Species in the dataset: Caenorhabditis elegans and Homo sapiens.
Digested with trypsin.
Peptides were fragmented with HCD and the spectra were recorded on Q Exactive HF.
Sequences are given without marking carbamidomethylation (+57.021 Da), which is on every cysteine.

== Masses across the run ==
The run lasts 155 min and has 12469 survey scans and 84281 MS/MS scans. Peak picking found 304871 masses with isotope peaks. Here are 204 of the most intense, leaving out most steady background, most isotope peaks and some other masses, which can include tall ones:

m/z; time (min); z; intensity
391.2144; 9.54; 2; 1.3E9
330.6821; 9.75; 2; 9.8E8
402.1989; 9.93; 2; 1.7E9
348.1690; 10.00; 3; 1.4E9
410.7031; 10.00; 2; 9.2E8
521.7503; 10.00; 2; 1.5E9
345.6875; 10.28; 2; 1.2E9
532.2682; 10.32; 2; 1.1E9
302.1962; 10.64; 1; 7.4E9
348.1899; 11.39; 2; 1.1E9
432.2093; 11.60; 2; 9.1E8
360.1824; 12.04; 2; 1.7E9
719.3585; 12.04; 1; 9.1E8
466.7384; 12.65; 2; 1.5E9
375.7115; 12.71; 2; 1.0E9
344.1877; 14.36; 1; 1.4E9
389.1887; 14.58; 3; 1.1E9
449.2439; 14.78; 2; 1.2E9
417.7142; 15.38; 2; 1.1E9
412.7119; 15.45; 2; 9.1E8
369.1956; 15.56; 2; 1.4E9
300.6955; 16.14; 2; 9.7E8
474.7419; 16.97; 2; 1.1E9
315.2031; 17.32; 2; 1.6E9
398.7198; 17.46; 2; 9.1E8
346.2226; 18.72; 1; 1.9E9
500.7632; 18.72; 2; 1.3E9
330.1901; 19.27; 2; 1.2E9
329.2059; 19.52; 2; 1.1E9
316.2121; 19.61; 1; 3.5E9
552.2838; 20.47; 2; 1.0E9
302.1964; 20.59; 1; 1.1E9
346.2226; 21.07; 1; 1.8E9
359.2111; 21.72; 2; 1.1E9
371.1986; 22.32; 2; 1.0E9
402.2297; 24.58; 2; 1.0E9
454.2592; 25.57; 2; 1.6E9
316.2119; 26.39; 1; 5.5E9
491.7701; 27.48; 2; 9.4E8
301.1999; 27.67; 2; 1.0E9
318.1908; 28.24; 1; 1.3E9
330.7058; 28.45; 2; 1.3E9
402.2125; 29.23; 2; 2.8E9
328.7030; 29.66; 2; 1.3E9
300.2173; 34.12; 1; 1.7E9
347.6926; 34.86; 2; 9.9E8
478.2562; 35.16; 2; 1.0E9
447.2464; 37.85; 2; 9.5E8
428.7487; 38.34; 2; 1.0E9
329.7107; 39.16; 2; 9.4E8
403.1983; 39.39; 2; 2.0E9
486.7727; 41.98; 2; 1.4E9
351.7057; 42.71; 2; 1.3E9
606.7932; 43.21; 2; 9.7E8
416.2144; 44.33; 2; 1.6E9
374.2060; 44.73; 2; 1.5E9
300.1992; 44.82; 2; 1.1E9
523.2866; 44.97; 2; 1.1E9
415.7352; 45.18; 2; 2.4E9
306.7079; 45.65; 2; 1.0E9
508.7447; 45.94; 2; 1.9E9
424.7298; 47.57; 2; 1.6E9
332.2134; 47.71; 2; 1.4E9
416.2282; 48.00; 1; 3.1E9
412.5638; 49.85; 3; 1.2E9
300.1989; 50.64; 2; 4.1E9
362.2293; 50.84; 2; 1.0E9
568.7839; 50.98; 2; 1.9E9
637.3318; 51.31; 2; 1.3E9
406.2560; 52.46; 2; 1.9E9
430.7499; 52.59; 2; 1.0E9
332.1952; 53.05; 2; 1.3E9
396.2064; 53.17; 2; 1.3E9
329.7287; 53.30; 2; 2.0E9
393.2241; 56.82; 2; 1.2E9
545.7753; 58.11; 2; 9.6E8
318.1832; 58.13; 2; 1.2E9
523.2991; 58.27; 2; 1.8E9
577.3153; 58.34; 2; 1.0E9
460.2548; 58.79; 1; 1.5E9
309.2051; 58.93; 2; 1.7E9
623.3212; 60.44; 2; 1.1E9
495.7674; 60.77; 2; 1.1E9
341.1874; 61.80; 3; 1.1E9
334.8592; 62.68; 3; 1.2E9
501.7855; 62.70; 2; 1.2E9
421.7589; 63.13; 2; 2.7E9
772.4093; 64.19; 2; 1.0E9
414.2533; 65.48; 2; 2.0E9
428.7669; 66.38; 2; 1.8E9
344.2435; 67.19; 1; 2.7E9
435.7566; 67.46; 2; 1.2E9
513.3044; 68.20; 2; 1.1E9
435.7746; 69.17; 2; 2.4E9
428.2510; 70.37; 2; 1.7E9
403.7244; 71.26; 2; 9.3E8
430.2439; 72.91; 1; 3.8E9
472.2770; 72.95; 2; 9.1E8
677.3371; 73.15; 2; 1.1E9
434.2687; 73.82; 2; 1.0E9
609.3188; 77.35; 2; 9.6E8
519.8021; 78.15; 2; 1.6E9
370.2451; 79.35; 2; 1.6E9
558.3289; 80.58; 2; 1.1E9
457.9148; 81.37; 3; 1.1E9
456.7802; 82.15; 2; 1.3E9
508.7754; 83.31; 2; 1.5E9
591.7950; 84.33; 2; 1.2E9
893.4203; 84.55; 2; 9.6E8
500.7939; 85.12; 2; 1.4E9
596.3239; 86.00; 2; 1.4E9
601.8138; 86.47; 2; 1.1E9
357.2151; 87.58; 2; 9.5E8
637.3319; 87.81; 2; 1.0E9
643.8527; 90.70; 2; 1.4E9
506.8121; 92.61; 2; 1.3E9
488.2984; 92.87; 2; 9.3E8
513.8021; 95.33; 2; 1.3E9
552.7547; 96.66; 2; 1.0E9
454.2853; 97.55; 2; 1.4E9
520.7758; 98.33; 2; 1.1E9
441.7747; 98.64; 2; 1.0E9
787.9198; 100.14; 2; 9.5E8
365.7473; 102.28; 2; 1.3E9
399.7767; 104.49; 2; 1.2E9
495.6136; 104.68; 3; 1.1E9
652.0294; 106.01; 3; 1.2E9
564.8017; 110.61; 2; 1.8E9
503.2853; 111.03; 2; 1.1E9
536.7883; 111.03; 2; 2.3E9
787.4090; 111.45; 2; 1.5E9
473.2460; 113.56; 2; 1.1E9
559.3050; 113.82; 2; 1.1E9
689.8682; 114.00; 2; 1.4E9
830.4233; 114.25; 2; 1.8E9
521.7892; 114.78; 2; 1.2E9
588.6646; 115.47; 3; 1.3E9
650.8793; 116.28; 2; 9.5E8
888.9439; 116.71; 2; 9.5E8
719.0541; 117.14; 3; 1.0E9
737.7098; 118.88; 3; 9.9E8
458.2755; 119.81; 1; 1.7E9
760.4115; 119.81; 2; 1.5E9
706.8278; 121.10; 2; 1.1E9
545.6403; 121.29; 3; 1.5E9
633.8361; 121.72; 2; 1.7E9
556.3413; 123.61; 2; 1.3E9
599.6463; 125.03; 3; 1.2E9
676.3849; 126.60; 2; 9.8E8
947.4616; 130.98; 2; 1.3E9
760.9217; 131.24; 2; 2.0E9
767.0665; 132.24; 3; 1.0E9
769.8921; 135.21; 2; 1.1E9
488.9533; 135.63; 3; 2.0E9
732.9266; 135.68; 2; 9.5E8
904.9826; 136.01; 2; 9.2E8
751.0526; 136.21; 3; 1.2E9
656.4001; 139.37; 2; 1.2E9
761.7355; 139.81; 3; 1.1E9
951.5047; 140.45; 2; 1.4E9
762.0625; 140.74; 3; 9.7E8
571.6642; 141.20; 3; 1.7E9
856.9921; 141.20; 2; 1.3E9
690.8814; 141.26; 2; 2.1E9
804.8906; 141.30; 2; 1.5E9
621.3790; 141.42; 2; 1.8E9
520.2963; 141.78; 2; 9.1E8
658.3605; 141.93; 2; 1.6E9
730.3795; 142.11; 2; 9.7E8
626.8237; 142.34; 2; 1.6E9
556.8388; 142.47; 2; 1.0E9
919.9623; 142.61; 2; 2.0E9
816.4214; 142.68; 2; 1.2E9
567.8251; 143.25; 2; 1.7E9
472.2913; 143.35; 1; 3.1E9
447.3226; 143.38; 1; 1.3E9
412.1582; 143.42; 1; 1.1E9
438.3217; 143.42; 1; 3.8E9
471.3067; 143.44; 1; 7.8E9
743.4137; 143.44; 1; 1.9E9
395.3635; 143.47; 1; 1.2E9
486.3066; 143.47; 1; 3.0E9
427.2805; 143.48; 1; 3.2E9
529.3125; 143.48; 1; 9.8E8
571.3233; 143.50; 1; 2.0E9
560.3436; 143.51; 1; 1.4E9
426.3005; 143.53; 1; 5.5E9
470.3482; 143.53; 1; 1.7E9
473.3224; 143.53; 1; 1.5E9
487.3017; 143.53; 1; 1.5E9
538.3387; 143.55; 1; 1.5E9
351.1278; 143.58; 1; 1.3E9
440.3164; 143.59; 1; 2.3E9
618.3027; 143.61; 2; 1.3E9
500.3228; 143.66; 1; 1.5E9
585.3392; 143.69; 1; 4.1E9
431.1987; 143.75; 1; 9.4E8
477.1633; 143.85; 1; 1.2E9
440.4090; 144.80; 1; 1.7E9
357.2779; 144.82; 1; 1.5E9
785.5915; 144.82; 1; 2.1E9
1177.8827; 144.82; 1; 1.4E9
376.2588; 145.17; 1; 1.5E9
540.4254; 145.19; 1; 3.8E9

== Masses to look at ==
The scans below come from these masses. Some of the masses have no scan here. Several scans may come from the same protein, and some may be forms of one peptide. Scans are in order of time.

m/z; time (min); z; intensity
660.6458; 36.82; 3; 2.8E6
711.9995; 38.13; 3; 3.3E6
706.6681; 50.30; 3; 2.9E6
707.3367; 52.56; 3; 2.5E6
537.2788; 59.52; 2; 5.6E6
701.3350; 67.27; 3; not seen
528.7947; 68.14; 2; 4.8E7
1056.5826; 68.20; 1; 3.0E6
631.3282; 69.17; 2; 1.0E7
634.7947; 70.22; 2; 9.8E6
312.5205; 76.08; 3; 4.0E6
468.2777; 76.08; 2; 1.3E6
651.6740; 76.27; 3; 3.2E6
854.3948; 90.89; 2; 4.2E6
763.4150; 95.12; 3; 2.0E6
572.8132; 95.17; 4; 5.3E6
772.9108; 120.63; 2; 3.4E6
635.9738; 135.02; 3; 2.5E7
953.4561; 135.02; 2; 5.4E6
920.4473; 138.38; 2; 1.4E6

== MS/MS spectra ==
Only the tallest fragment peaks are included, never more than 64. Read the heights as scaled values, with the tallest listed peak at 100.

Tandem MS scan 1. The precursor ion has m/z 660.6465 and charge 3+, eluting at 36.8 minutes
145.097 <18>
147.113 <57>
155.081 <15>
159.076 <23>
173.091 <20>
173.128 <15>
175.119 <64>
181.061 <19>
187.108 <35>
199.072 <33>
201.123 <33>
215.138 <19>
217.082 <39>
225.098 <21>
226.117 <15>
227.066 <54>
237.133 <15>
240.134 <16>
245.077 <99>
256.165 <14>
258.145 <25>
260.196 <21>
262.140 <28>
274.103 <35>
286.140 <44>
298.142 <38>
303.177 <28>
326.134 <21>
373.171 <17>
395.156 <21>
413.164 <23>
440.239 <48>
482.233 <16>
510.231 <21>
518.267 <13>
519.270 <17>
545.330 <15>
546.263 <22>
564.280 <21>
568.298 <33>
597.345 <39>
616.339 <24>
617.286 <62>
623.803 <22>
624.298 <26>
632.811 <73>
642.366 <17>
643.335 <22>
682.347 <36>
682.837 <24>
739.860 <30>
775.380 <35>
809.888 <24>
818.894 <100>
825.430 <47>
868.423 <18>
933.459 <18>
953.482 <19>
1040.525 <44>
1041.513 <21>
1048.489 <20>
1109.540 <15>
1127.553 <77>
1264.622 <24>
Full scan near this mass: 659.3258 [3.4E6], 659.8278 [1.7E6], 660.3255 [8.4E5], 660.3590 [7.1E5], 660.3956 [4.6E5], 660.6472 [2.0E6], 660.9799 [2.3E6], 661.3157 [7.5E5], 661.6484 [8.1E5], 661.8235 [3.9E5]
Peak assignments:
y1 175.119
y2 303.177
y3 440.239
y4 568.298
y7 825.430
y8 953.482
y9 1040.525
y10 1127.553
y10++ 564.280
y11 1264.622
y11++ 632.811
y12++ 682.347
y13++ 739.860
y14++ 775.380
y15++ 818.894
y15+++ 546.263
y16++ 868.423
b2 245.077
y10-H2O 1109.540
y11-H2O++ 623.803
y11-NH3++ 624.298
y15-H2O++ 809.888
b2-H2O 227.066
b3-H2O 326.134
b4-H2O 413.164
a2 217.082
internal SA 159.076
internal SL-CO 173.128
internal VS 187.108
internal SL 201.123
internal HS 225.098
internal VH 237.133
internal VSA-H2O 240.134
internal VSA 258.145
internal SAD 274.103
internal ADV 286.140
internal DVSA 373.171
Putative peptide: EDVSADVHSSQGSLQHQR (99%)
Source protein: ANK_REP_REGION domain-containing protein (gfi-2, Q95ZS1)

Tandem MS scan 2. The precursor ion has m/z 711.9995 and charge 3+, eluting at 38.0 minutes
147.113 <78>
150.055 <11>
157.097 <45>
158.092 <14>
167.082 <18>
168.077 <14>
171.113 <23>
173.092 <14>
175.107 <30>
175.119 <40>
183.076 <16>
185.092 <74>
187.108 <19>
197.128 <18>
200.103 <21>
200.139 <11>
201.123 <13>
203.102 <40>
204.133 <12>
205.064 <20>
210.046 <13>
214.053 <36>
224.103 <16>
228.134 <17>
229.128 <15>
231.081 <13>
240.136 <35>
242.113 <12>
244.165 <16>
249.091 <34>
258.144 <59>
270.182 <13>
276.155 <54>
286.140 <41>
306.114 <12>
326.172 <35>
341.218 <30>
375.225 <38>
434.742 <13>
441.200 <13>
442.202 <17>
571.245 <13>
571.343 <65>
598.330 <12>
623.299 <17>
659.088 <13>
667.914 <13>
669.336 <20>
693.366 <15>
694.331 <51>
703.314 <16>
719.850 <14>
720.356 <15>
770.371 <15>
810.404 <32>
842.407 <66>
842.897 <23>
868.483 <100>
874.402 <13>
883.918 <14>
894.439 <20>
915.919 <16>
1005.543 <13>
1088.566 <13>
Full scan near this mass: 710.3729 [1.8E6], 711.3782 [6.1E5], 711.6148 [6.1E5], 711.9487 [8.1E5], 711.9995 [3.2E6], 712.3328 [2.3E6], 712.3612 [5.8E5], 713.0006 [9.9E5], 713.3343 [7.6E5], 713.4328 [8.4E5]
Peak assignments:
y1 147.113
y2 276.155
y3 375.225
y5 571.343
y8 868.483
y8++ 434.742
y9 1005.543
y12++ 669.336
y13++ 719.850
y14++ 770.371
y16++ 842.407
y17++ 915.919
b2 203.102
y2-H2O 258.144
y10-CH4SO 1088.566
y16-CH4SO++ 810.404
y17-CH4SO++ 883.918
b2-H2O 185.092
b3-H2O 286.140
a2 175.107
internal TA 173.092
internal PV 197.128
internal M(+15.99)G 205.064
internal TM(+15.99)-H2O 231.081
internal TM(+15.99) 249.091
internal TM(+15.99)G 306.114
internal EPV 326.172
y13++ M+1 720.356
Putative peptide: TTTM(+15.99)GSTTANM(+15.99)HPAEPVVEK (99%)
Source protein: Uncharacterized protein (CELE_K08F4.5, Q21354)

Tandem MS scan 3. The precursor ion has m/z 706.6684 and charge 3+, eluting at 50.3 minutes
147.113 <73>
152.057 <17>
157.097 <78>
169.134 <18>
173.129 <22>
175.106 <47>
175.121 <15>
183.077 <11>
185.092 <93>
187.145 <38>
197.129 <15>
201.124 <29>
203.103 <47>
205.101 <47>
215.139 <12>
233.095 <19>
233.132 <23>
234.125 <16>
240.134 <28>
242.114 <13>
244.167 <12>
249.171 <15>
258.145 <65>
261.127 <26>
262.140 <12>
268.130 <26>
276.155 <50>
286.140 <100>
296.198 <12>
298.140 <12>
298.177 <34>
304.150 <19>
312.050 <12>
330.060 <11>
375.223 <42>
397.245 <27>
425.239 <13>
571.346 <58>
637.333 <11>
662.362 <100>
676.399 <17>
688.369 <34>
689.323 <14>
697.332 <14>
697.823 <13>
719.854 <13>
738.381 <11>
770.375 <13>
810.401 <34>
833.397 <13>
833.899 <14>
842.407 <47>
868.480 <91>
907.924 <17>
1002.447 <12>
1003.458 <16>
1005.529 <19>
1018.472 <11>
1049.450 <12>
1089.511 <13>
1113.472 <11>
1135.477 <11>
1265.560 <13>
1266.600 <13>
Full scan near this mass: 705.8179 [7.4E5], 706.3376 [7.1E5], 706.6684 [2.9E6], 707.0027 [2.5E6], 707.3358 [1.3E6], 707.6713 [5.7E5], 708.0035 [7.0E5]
Relative to scan 2, the neutral mass is about 15.99 Da lighter. Shared peaks include scan 2's y2, y3, y5, y8, y9, y13++, y14++ and y16++. Moved by the same mass, divided by the ion's charge: that scan's y17++ to 907.924.
Peak assignments:
y1 147.113
y2 276.155
y3 375.223
y5 571.346
y8 868.480
y9 1005.529
y11 1266.600
y13++ 719.854
y14++ 770.375
y16++ 842.407
y17++ 907.924
b2 203.103
b3 304.150
y2-H2O 258.145
y14-CH4SO++ 738.381
y16-CH4SO++ 810.401
y16-H2O++ 833.397
y16-NH3++ 833.899
b2-H2O 185.092
b3-H2O 286.140
b11-CH4SO 1049.450
a2 175.106
internal PV-CO 169.134
internal PV 197.129
internal TM-CO 205.101
internal TM 233.095
internal PVV 296.198
internal PAE 298.140
internal EPVV 425.239
Putative peptide: TTTMGSTTANM(+15.99)HPAEPVVEK (99%)
Source protein: Uncharacterized protein (CELE_K08F4.5, Q21354)

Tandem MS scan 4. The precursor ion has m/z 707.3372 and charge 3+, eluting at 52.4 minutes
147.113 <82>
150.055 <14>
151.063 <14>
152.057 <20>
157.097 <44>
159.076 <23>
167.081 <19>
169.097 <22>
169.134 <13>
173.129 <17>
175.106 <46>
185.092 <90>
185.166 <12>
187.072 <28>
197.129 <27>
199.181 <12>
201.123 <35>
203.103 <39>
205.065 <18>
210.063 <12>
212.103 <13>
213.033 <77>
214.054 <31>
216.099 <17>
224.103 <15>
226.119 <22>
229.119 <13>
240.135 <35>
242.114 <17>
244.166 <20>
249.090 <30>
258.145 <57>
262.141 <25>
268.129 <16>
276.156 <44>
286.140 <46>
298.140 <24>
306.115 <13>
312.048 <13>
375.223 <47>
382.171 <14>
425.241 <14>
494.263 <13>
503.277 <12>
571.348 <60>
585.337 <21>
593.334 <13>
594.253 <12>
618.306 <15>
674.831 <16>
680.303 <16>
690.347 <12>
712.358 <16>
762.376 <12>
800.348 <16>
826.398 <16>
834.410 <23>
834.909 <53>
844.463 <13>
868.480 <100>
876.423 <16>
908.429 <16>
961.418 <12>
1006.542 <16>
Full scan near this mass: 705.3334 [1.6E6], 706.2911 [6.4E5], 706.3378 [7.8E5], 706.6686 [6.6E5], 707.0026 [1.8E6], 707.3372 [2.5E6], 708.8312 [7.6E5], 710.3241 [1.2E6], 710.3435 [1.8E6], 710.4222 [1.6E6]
Peak assignments:
y1 147.113
y2 276.156
y3 375.223
y5 571.348
y8 868.480
y9++ 503.277
y14++ 762.376
y16++ 834.410
b2 203.103
y2-H2O 258.145
y9-H2O++ 494.263
b2-H2O 185.092
b3-H2O 286.140
a2 175.106
internal PAE 298.140
internal EPVV 425.241
internal PAEPVV 593.334
y16++ M+1 834.909
Putative peptide: TTTM(+15.99)GSTTANMHPAEPVVEK at M+2 (85%); or TTTMGSTTANM(+15.99)HPAEPVVEK at M+2 (5%)
Too few site-determining ions to place the modification firmly.
Source protein: Uncharacterized protein (CELE_K08F4.5, Q21354)

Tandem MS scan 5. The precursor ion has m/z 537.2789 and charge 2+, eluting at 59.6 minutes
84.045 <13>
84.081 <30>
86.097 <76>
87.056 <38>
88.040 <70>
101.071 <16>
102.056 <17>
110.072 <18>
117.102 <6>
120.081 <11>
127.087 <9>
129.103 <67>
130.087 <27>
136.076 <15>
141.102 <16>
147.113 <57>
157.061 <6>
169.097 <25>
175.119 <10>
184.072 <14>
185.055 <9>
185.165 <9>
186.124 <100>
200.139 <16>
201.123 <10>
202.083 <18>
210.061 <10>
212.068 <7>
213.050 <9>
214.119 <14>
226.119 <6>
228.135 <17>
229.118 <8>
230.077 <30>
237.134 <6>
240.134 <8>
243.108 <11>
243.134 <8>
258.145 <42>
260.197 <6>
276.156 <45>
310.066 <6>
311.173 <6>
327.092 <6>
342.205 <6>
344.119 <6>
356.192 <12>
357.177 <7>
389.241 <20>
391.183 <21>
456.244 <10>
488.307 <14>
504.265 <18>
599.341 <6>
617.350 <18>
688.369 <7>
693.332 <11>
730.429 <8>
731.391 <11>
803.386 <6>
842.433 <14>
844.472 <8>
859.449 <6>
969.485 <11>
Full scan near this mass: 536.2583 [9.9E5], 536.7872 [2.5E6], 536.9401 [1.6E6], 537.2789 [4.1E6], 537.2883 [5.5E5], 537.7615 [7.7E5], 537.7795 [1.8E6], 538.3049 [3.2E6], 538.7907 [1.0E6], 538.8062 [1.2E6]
Peak assignments:
y1 147.113
y2 276.156
y3 389.241
y4 488.307
y5 617.350
y6 730.429
y7 844.472
b2 230.077
b3 344.119
y1-H2O 129.103
y1-NH3 130.087
y2-H2O 258.145
y5-H2O 599.341
b2-H2O 212.068
b2-NH3 213.050
b3-NH3 327.092
a1 87.056
a2 202.083
internal LEV 342.205
internal NLE 357.177
internal NLEV 456.244
Imm-E-H2O 84.045
Imm-K-NH3 84.081
Imm-L/I 86.097
Imm-D 88.040
Imm-E 102.056
Putative peptide: NDNLEVIEK (99%)
Source protein: Isoleucine--tRNA ligase, cytoplasmic (iars-1, Q21926)
Further peaks fit a co-eluting peptide: NVQNIIDEK [z=2] - b2 214.119, y3 391.183, y4 504.265, y6 731.391, y7 859.449

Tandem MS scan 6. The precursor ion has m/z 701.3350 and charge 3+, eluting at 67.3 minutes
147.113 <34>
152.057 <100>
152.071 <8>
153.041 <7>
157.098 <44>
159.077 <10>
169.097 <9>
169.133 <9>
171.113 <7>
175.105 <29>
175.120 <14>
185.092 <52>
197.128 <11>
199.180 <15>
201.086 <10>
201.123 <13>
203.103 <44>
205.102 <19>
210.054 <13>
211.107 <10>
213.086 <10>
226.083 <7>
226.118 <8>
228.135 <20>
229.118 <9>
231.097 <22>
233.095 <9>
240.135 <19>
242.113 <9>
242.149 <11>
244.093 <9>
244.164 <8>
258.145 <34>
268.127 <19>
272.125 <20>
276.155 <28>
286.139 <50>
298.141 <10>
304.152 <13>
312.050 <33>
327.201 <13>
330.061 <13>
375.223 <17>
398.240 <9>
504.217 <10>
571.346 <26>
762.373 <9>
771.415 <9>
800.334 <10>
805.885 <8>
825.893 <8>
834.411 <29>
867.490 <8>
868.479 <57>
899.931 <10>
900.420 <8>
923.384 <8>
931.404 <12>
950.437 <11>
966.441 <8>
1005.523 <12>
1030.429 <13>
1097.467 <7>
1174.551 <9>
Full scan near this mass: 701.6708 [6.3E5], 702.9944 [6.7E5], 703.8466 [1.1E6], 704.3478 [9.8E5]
Relative to scan 3, the neutral mass is about 16.00 Da lighter. The peaks in common include scan 3's b2, b3, y1, y2, y3, y5, y8 and y9. Moved by the same mass, divided by the ion's charge: scan 3's y14++ to 762.373, y16++ to 834.411, y17++ to 899.931.
Peak assignments:
y1 147.113
y2 276.155
y3 375.223
y5 571.346
y7 771.415
y8 868.479
y9 1005.523
y14++ 762.373
y15++ 805.885
y16++ 834.411
y17++ 899.931
y18++ 950.437
b2 203.103
b3 304.152
b11 1097.467
y2-H2O 258.145
y16-NH3++ 825.893
b2-H2O 185.092
b3-H2O 286.139
a2 175.105
internal PA 169.097
internal PV-CO 169.133
internal PV 197.128
internal AE 201.086
internal VE-CO 201.123
internal TM-CO 205.102
internal VE-H2O 211.107
internal VE 229.118
internal TM 233.095
internal PAE 298.141
Putative peptide: TTTMGSTTANMHPAEPVVEK (99%)
Source protein: Uncharacterized protein (CELE_K08F4.5, Q21354)

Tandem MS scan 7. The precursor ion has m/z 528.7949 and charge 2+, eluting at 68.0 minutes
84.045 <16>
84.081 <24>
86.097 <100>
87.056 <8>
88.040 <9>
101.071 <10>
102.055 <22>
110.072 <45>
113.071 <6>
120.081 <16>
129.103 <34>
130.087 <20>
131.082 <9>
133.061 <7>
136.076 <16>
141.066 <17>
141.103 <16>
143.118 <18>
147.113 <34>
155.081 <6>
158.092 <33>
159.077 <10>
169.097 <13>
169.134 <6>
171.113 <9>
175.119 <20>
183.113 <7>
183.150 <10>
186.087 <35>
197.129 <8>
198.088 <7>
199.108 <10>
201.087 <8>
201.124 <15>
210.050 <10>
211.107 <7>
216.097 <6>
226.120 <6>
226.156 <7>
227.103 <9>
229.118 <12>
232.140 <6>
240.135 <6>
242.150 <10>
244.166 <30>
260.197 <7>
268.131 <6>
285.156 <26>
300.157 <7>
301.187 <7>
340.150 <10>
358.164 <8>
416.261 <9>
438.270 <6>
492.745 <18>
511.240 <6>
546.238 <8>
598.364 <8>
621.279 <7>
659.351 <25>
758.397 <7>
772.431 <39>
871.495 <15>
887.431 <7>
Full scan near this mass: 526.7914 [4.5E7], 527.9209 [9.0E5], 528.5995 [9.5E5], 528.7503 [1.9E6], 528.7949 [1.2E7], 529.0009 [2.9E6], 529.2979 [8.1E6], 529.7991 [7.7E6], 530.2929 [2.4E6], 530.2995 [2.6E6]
Peak assignments:
y1 175.119
y2 232.140
y4 416.261
y6 659.351
y7 772.431
y8 871.495
b2 186.087
b3 285.156
b3-NH3 268.131
a1 87.056
a2 158.092
internal AIG 242.150
Imm-E-H2O 84.045
Imm-L/I 86.097
Imm-E 102.055
Putative peptide: NAVLNEAIGR (99%)
Source protein: Zinc transporter ZIP9 (zipt-9, Q9XVJ5)

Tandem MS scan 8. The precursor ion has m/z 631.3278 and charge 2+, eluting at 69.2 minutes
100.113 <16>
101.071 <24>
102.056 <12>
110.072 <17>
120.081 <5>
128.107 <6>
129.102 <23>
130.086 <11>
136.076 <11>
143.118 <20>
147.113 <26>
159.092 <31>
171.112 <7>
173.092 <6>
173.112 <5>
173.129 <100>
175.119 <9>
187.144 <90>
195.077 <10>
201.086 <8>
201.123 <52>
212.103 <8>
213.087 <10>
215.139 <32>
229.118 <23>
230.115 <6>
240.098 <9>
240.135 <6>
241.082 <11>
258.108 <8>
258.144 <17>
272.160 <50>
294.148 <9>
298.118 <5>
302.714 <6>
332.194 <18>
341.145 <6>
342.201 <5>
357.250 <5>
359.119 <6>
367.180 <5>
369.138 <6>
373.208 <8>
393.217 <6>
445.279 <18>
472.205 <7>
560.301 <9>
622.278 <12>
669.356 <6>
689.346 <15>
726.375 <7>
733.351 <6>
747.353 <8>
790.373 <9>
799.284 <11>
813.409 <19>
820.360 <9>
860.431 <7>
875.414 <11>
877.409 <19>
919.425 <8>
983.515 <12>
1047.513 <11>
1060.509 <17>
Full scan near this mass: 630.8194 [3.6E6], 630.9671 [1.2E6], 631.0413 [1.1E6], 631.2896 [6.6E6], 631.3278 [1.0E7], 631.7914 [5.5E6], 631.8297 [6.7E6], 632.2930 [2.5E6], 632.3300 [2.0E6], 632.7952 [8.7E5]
Peak assignments:
y1 147.113
y2 294.148
y3 393.217
y6 733.351
y6++ 367.180
y7 790.373
y8 877.409
y10 1047.513
b2 215.139
b3 272.160
y1-H2O 129.102
y1-NH3 130.086
y6-CH4SO 669.356
y7-CH4SO 726.375
y8-CH4SO 813.409
y10-CH4SO 983.515
a2 187.144
internal GIS-H2O 240.135
internal GIS 258.144
internal PQD 341.145
Imm-Q 101.071
Putative peptide: TLGISGPQDVM(+15.99)K (99%)
Source protein: Isoleucine--tRNA ligase, cytoplasmic (iars-1, Q21926)

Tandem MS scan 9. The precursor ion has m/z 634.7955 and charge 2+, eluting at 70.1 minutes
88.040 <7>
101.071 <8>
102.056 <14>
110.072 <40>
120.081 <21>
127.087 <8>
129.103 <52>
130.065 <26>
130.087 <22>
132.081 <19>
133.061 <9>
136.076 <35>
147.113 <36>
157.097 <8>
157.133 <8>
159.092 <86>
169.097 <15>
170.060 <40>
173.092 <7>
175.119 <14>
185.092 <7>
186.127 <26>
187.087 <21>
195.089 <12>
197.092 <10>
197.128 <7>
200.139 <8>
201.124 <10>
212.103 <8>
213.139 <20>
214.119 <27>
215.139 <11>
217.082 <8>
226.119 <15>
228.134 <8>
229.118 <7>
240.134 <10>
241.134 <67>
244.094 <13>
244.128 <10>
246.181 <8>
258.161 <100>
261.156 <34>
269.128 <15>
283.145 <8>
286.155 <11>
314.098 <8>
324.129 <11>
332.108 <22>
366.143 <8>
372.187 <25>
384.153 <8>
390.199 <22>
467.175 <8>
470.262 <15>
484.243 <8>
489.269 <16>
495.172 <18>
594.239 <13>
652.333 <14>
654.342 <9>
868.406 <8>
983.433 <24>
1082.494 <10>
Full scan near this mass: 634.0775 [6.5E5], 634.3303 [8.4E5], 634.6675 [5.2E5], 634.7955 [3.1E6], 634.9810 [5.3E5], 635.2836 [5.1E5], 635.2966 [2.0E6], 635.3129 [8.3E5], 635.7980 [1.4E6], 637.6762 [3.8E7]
Peak assignments:
y1 147.113
y2 261.156
y3 390.199
y4 489.269
y5 652.333
y7 868.406
y8 983.433
y9 1082.494
b2 286.155
y1-H2O 129.103
y1-NH3 130.087
y2-NH3 244.128
y3-H2O 372.187
a2 258.161
internal DTD-H2O 314.098
internal DTD 332.108
internal DTDY 495.172
Imm-D 88.040
Imm-E 102.056
Imm-Y 136.076
Imm-W 159.092
Putative peptide: WVDTDYVENK (99%)
Source protein: Large ribosomal subunit protein mL38 (mrpl-38, Q9BL86)

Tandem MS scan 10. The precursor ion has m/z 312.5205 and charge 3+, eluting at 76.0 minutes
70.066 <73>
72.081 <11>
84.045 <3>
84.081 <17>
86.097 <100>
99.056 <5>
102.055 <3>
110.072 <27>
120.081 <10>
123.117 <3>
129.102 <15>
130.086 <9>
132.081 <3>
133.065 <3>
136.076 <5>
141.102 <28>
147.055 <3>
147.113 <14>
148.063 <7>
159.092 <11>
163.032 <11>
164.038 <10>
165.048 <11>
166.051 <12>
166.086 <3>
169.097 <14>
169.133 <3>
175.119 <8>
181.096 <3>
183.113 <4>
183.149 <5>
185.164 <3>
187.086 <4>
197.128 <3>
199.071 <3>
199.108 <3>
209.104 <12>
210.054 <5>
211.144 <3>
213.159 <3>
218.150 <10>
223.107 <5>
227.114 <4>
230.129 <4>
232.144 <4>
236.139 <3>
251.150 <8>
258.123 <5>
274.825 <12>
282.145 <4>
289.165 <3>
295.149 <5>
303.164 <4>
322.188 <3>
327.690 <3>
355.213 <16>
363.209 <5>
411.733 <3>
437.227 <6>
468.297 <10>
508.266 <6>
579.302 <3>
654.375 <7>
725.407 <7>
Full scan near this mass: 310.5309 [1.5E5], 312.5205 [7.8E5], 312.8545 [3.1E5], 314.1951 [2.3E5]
Peak assignments:
y1 147.113
y2 218.150
y3 355.213
y4 468.297
y5 654.375
y5++ 327.690
y6 725.407
y6++ 363.209
y7++ 411.733
y7+++ 274.825
b2 211.144
y1-H2O 129.102
y1-NH3 130.086
a2 183.149
internal PA-CO 141.102
internal PA 169.097
internal HA 209.104
internal AW-CO 230.129
internal LH 251.150
internal AW 258.123
internal LHA 322.188
internal WLH 437.227
internal AWLH 508.266
Imm-P 70.066
Imm-K-NH3 84.081
Imm-L/I 86.097
Imm-H 110.072
Imm-W 159.092
Putative peptide: LPAWLHAK (99%)
Source protein: Large ribosomal subunit protein mL38 (mrpl-38, Q9BL86)

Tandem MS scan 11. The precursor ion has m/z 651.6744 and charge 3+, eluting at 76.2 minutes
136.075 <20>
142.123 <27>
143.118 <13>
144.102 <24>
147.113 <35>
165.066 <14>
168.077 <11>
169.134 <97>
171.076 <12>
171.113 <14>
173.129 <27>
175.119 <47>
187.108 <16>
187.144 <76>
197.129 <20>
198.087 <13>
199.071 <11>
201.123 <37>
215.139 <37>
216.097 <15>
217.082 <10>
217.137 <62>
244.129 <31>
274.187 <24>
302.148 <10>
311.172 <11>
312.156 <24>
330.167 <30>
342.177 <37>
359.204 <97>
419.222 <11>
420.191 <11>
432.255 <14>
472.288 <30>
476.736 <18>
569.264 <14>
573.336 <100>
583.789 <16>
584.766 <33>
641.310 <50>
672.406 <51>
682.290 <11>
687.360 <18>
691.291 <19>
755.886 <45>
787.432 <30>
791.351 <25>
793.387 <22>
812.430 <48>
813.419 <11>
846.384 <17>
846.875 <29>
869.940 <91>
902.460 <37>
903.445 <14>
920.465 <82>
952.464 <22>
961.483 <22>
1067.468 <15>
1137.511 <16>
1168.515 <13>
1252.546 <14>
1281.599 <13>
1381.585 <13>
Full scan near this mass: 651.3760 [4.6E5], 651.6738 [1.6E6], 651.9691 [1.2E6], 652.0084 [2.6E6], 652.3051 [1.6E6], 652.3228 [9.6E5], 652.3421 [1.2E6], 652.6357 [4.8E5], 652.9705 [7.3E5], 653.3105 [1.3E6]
Peak assignments:
y1 175.119
y3 359.204
y4 472.288
y5 573.336
y6 672.406
y7 787.432
y8 902.460
y12++ 687.360
y13++ 755.886
y14++ 812.430
y15++ 869.940
y16++ 920.465
b2 215.139
b3 330.167
b10++ 583.789
b11 1281.599
b11++ 641.310
y3-NH3 342.177
b2-H2O 197.129
b3-H2O 312.156
a2 187.144
internal VT-CO 173.129
internal SV 187.108
internal TD-H2O 199.071
internal VT 201.123
internal TD 217.082
Putative peptide: ITDLHRESVDDVTIPSR (99%)
Source protein: Isoleucine--tRNA ligase, cytoplasmic (iars-1, Q21926)

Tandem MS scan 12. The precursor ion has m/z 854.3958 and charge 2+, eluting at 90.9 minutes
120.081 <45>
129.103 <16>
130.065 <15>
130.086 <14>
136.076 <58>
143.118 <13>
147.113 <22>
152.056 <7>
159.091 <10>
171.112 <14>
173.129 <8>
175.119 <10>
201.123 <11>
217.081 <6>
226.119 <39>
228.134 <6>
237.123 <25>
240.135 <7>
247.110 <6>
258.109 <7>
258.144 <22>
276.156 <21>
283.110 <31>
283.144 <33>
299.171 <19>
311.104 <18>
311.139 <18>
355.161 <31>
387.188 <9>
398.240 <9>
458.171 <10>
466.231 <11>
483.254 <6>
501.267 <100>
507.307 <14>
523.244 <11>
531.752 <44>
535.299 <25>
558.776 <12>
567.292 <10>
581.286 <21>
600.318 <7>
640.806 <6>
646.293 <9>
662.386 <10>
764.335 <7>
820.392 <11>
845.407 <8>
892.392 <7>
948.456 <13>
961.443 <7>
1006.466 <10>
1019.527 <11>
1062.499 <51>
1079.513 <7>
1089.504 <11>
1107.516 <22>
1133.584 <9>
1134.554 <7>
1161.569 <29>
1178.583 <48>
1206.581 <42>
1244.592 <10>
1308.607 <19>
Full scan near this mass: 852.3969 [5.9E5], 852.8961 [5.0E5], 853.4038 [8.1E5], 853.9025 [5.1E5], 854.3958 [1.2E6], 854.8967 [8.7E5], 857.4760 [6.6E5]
Peak assignments:
y2 237.123
y5 646.293
b2 171.112
b3 299.171
b4 398.240
b5 535.299
b9 948.456
b10 1062.499
b10++ 531.752
b11 1161.569
b11++ 581.286
b12 1308.607
b10-NH3++ 523.244
a2 143.118
a5 507.307
Imm-F 120.081
Imm-Y 136.076
Putative peptide: AVQVHPDSNNVM(+15.99)YFA (99%)
Source protein: Protein argonaute-1 (alg-2, O16720)
Further peaks fit a co-eluting peptide: RYEEELWTVPQEK [z=2] - y1 147.113, y2 276.156, y4 501.267, b7 1006.466, b8 1107.516, b9 1206.581

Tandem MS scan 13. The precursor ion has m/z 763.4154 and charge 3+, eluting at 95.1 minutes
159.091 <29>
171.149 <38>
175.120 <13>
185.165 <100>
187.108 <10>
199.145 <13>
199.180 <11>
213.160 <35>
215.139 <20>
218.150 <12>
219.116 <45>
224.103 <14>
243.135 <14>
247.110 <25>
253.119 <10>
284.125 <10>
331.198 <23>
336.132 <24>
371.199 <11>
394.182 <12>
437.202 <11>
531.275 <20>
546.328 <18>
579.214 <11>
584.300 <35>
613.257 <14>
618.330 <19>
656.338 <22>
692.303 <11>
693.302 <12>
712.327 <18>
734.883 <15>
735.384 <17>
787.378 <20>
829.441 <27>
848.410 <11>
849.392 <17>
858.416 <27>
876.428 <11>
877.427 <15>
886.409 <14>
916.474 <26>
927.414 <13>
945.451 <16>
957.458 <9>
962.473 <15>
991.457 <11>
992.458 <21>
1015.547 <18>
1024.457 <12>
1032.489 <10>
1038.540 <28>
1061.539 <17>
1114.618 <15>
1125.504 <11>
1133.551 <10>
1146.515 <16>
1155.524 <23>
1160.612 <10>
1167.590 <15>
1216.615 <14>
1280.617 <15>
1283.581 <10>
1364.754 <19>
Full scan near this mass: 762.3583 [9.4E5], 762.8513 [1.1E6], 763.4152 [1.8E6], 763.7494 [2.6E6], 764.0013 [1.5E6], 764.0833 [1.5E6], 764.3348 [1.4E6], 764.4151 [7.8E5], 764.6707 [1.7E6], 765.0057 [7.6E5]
Peak assignments:
y2 218.150
y5 546.328
y8 829.441
y9 916.474
y10 1015.547
y11 1114.618
y13 1364.754
y20++ 1038.540
b2 213.160
b10 1061.539
b10++ 531.275
a2 185.165
internal PAD 284.125
Putative peptide: LVSTDTAHVHIVVSPADSQLAK (90%)
Source protein: Isoleucine--tRNA ligase, cytoplasmic (iars-1, Q21926)

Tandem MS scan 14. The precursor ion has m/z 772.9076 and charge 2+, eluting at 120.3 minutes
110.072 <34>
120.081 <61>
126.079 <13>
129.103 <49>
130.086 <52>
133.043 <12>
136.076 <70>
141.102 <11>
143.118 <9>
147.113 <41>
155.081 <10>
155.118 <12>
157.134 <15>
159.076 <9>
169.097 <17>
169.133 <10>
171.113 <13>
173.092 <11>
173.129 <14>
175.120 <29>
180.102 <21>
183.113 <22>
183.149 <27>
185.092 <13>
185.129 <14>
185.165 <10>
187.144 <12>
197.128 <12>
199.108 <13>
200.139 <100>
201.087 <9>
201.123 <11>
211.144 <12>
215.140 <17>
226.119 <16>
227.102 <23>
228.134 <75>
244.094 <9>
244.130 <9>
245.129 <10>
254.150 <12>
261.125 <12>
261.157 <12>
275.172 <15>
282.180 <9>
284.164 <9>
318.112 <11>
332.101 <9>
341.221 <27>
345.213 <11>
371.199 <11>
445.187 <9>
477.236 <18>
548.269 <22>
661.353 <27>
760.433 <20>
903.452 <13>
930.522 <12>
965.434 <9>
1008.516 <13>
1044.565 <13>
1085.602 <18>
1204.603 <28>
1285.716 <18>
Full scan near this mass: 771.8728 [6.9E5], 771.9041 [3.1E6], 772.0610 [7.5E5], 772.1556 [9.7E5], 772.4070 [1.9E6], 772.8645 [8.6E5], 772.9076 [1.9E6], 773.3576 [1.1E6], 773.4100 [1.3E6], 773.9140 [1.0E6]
Peak assignments:
y1 147.113
y3 275.172
y5 477.236
y6 548.269
y7 661.353
y10 930.522
y11 1044.565
y12 1204.603
b2 228.134
b3 341.221
y1-H2O 129.103
y1-NH3 130.086
y2-NH3 201.123
a2 200.139
internal DGA 244.094
internal CNG 332.101
internal ICNG 445.187
Imm-C(cam) 133.043
Putative peptide: NLICNGLVLASDGAK (99%)
Source protein: Isoleucine--tRNA ligase, cytoplasmic (iars-1, Q21926)

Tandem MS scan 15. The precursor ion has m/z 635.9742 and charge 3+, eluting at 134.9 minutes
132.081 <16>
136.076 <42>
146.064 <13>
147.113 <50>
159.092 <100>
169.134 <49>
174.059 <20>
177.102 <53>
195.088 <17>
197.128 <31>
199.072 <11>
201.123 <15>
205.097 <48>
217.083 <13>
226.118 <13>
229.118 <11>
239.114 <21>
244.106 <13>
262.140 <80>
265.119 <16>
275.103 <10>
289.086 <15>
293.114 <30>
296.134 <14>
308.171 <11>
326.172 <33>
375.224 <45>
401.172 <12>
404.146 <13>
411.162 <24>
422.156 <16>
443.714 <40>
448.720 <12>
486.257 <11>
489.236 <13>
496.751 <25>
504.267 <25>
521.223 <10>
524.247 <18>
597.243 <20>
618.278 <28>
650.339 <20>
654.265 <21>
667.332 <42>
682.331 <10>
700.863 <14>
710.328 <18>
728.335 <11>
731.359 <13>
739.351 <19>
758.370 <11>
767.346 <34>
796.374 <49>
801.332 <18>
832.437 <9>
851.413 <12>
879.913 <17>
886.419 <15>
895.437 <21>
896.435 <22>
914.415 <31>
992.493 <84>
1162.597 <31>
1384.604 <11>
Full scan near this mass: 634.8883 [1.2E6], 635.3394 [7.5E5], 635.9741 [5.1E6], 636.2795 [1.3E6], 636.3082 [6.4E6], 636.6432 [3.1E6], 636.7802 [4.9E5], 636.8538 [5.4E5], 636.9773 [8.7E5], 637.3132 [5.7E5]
Peak assignments:
y1 147.113
y2 262.140
y3 375.224
y4 504.267
y5 667.332
y6 796.374
y7 895.437
y8 992.493
y8++ 496.751
y10 1162.597
y11++ 650.339
y12++ 700.863
y13++ 758.370
y14++ 851.413
y15++ 879.913
b2 205.097
b7 801.332
b7++ 401.172
b8 914.415
y4-H2O 486.257
a2 177.102
a8 886.419
internal PV-CO 169.134
internal HG 195.088
internal PV 197.128
internal DT-H2O 199.072
internal VE-CO 201.123
internal DT 217.083
internal VE 229.118
internal TH 239.114
internal GW 244.106
internal EY-CO 265.119
internal EY-H2O 275.103
internal EY 293.114
internal THG 296.134
internal HGL 308.171
internal PVE 326.172
internal EYE-H2O 404.146
internal DTHG 411.162
internal EYE 422.156
internal PVEY 489.236
internal VEYE 521.223
internal PVEYE 618.278
internal PVEYEI 731.359
Imm-Y 136.076
Imm-W 159.092
y7 M+1 896.435
Putative peptide: FGWDTHGLPVEYEIDK (99%)
Source protein: Isoleucine--tRNA ligase, cytoplasmic (iars-1, Q21926)

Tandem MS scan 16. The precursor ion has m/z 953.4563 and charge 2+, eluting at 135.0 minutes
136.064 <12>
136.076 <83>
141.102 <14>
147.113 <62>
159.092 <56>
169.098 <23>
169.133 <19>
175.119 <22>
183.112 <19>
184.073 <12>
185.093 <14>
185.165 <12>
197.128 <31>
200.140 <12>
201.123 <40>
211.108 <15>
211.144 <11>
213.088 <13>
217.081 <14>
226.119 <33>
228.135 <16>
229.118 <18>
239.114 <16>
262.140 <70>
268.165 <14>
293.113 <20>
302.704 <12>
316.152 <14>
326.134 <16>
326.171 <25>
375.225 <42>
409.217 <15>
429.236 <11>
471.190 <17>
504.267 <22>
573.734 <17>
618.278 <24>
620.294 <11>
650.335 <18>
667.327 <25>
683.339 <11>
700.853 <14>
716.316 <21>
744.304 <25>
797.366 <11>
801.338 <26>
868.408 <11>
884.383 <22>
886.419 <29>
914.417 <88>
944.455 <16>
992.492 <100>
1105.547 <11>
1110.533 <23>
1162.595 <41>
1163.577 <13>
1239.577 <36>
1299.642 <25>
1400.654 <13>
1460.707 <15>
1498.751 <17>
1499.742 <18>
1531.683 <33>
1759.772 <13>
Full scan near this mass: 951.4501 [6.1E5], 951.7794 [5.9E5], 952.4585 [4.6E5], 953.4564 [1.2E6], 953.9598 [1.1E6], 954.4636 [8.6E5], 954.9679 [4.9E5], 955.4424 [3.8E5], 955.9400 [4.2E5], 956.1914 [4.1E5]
The same neutral mass as scan 15, in a different charge state and at about the same time. Shared peaks include scan 15's y2, y3, y4, y5, y8, y10, y11++ and y12++.
Peak assignments:
y1 147.113
y2 262.140
y3 375.225
y4 504.267
y5 667.327
y8 992.492
y10 1162.595
y11 1299.642
y11++ 650.335
y12++ 700.853
b6 744.304
b7 801.338
b8 914.417
b10 1110.533
b11 1239.577
b11++ 620.294
b13 1531.683
b15 1759.772
a6 716.316
a8 886.419
p-H2O++ 944.455
internal PV-CO 169.133
internal PV 197.128
internal VE-CO 201.123
internal VE-H2O 211.108
internal LP 211.144
internal DT 217.081
internal VE 229.118
internal TH 239.114
internal GLP 268.165
internal EY 293.113
internal PVE 326.171
internal THGL 409.217
internal PVEYE 618.278
Imm-Y 136.076
Imm-W 159.092
Putative peptide: FGWDTHGLPVEYEIDK (99%)
Source protein: Isoleucine--tRNA ligase, cytoplasmic (iars-1, Q21926)

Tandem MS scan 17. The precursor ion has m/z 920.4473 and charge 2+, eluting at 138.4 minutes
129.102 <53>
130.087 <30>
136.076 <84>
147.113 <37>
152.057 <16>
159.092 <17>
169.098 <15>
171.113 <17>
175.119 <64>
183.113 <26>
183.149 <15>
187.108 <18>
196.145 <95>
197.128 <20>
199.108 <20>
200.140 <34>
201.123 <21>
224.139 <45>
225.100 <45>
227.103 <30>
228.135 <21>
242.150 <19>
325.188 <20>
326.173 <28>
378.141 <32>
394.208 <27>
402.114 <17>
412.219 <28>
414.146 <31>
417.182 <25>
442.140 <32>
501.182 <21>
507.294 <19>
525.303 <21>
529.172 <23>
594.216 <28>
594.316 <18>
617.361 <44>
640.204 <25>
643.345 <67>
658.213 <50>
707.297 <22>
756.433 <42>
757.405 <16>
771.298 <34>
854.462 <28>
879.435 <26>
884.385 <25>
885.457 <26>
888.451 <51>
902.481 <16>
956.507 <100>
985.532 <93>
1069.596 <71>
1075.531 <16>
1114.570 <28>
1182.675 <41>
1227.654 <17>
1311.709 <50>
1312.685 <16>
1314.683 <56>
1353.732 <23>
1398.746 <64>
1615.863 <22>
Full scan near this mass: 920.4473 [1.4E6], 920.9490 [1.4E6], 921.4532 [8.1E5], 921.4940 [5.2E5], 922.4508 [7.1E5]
Peak assignments:
y1 175.119
y5 643.345
y6 756.433
y7 885.457
y8 956.507
y9 1069.596
y10 1182.675
y11 1311.709
y12 1398.746
b3 442.140
b4 529.172
b5 658.213
b6 771.298
b7 884.385
b3-CH4SO 378.141
b5-CH4SO 594.216
b5-H2O 640.204
b6-CH4SO 707.297
a3 414.146
p-CH4SO++ 888.451
Putative peptide: (+42.01)-M(+15.99)DHSELIAELPEIER (99%)
Source protein: ANK_REP_REGION domain-containing protein (gfi-2, Q95ZS1)

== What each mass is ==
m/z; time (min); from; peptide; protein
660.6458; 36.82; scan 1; EDVSADVHSSQGSLQHQR; gfi-2
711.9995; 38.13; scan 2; TTTM(+15.99)GSTTANM(+15.99)HPAEPVVEK; Uncharacterized protein (Q21354)
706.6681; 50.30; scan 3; TTTMGSTTANM(+15.99)HPAEPVVEK; Uncharacterized protein (Q21354)
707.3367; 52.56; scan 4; TTTM(+15.99)GSTTANMHPAEPVVEK at M+2 (site uncertain); Uncharacterized protein (Q21354)
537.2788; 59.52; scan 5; NDNLEVIEK; iars-1
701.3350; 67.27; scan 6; TTTMGSTTANMHPAEPVVEK; Uncharacterized protein (Q21354)
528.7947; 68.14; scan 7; NAVLNEAIGR; zipt-9
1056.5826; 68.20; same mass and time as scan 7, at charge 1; NAVLNEAIGR; zipt-9
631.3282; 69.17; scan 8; TLGISGPQDVM(+15.99)K; iars-1
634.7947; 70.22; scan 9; WVDTDYVENK; mrpl-38
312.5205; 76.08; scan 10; LPAWLHAK; mrpl-38
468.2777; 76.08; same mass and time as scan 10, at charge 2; LPAWLHAK; mrpl-38
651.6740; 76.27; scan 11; ITDLHRESVDDVTIPSR; iars-1
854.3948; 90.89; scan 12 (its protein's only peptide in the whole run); AVQVHPDSNNVM(+15.99)YFA; alg-2 (rests on one peptide)
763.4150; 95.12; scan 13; LVSTDTAHVHIVVSPADSQLAK; iars-1
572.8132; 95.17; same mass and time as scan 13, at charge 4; LVSTDTAHVHIVVSPADSQLAK; iars-1
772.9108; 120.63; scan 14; NLICNGLVLASDGAK; iars-1
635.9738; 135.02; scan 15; FGWDTHGLPVEYEIDK; iars-1
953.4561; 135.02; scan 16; FGWDTHGLPVEYEIDK; iars-1
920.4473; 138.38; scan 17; (+42.01)-M(+15.99)DHSELIAELPEIER; gfi-2

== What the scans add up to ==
- Scans 1 and 17: 2 peptides of ANK_REP_REGION domain-containing protein (gfi-2, Q95ZS1). These scans cover residues 1-15 and 382-399 of its 480 residues.
- Scans 5, 8, 11, 13, 14, 15 and 16: 6 peptides of Isoleucine--tRNA ligase, cytoplasmic (iars-1, Q21926). These scans cover residues 85-112, 270-278, 496-512, 587-601 and 995-1016 of its 1141 residues.
- Scans 9 and 10: 2 peptides of Large ribosomal subunit protein mL38 (mrpl-38, Q9BL86). These scans cover residues 378-387 and 390-397 of its 413 residues.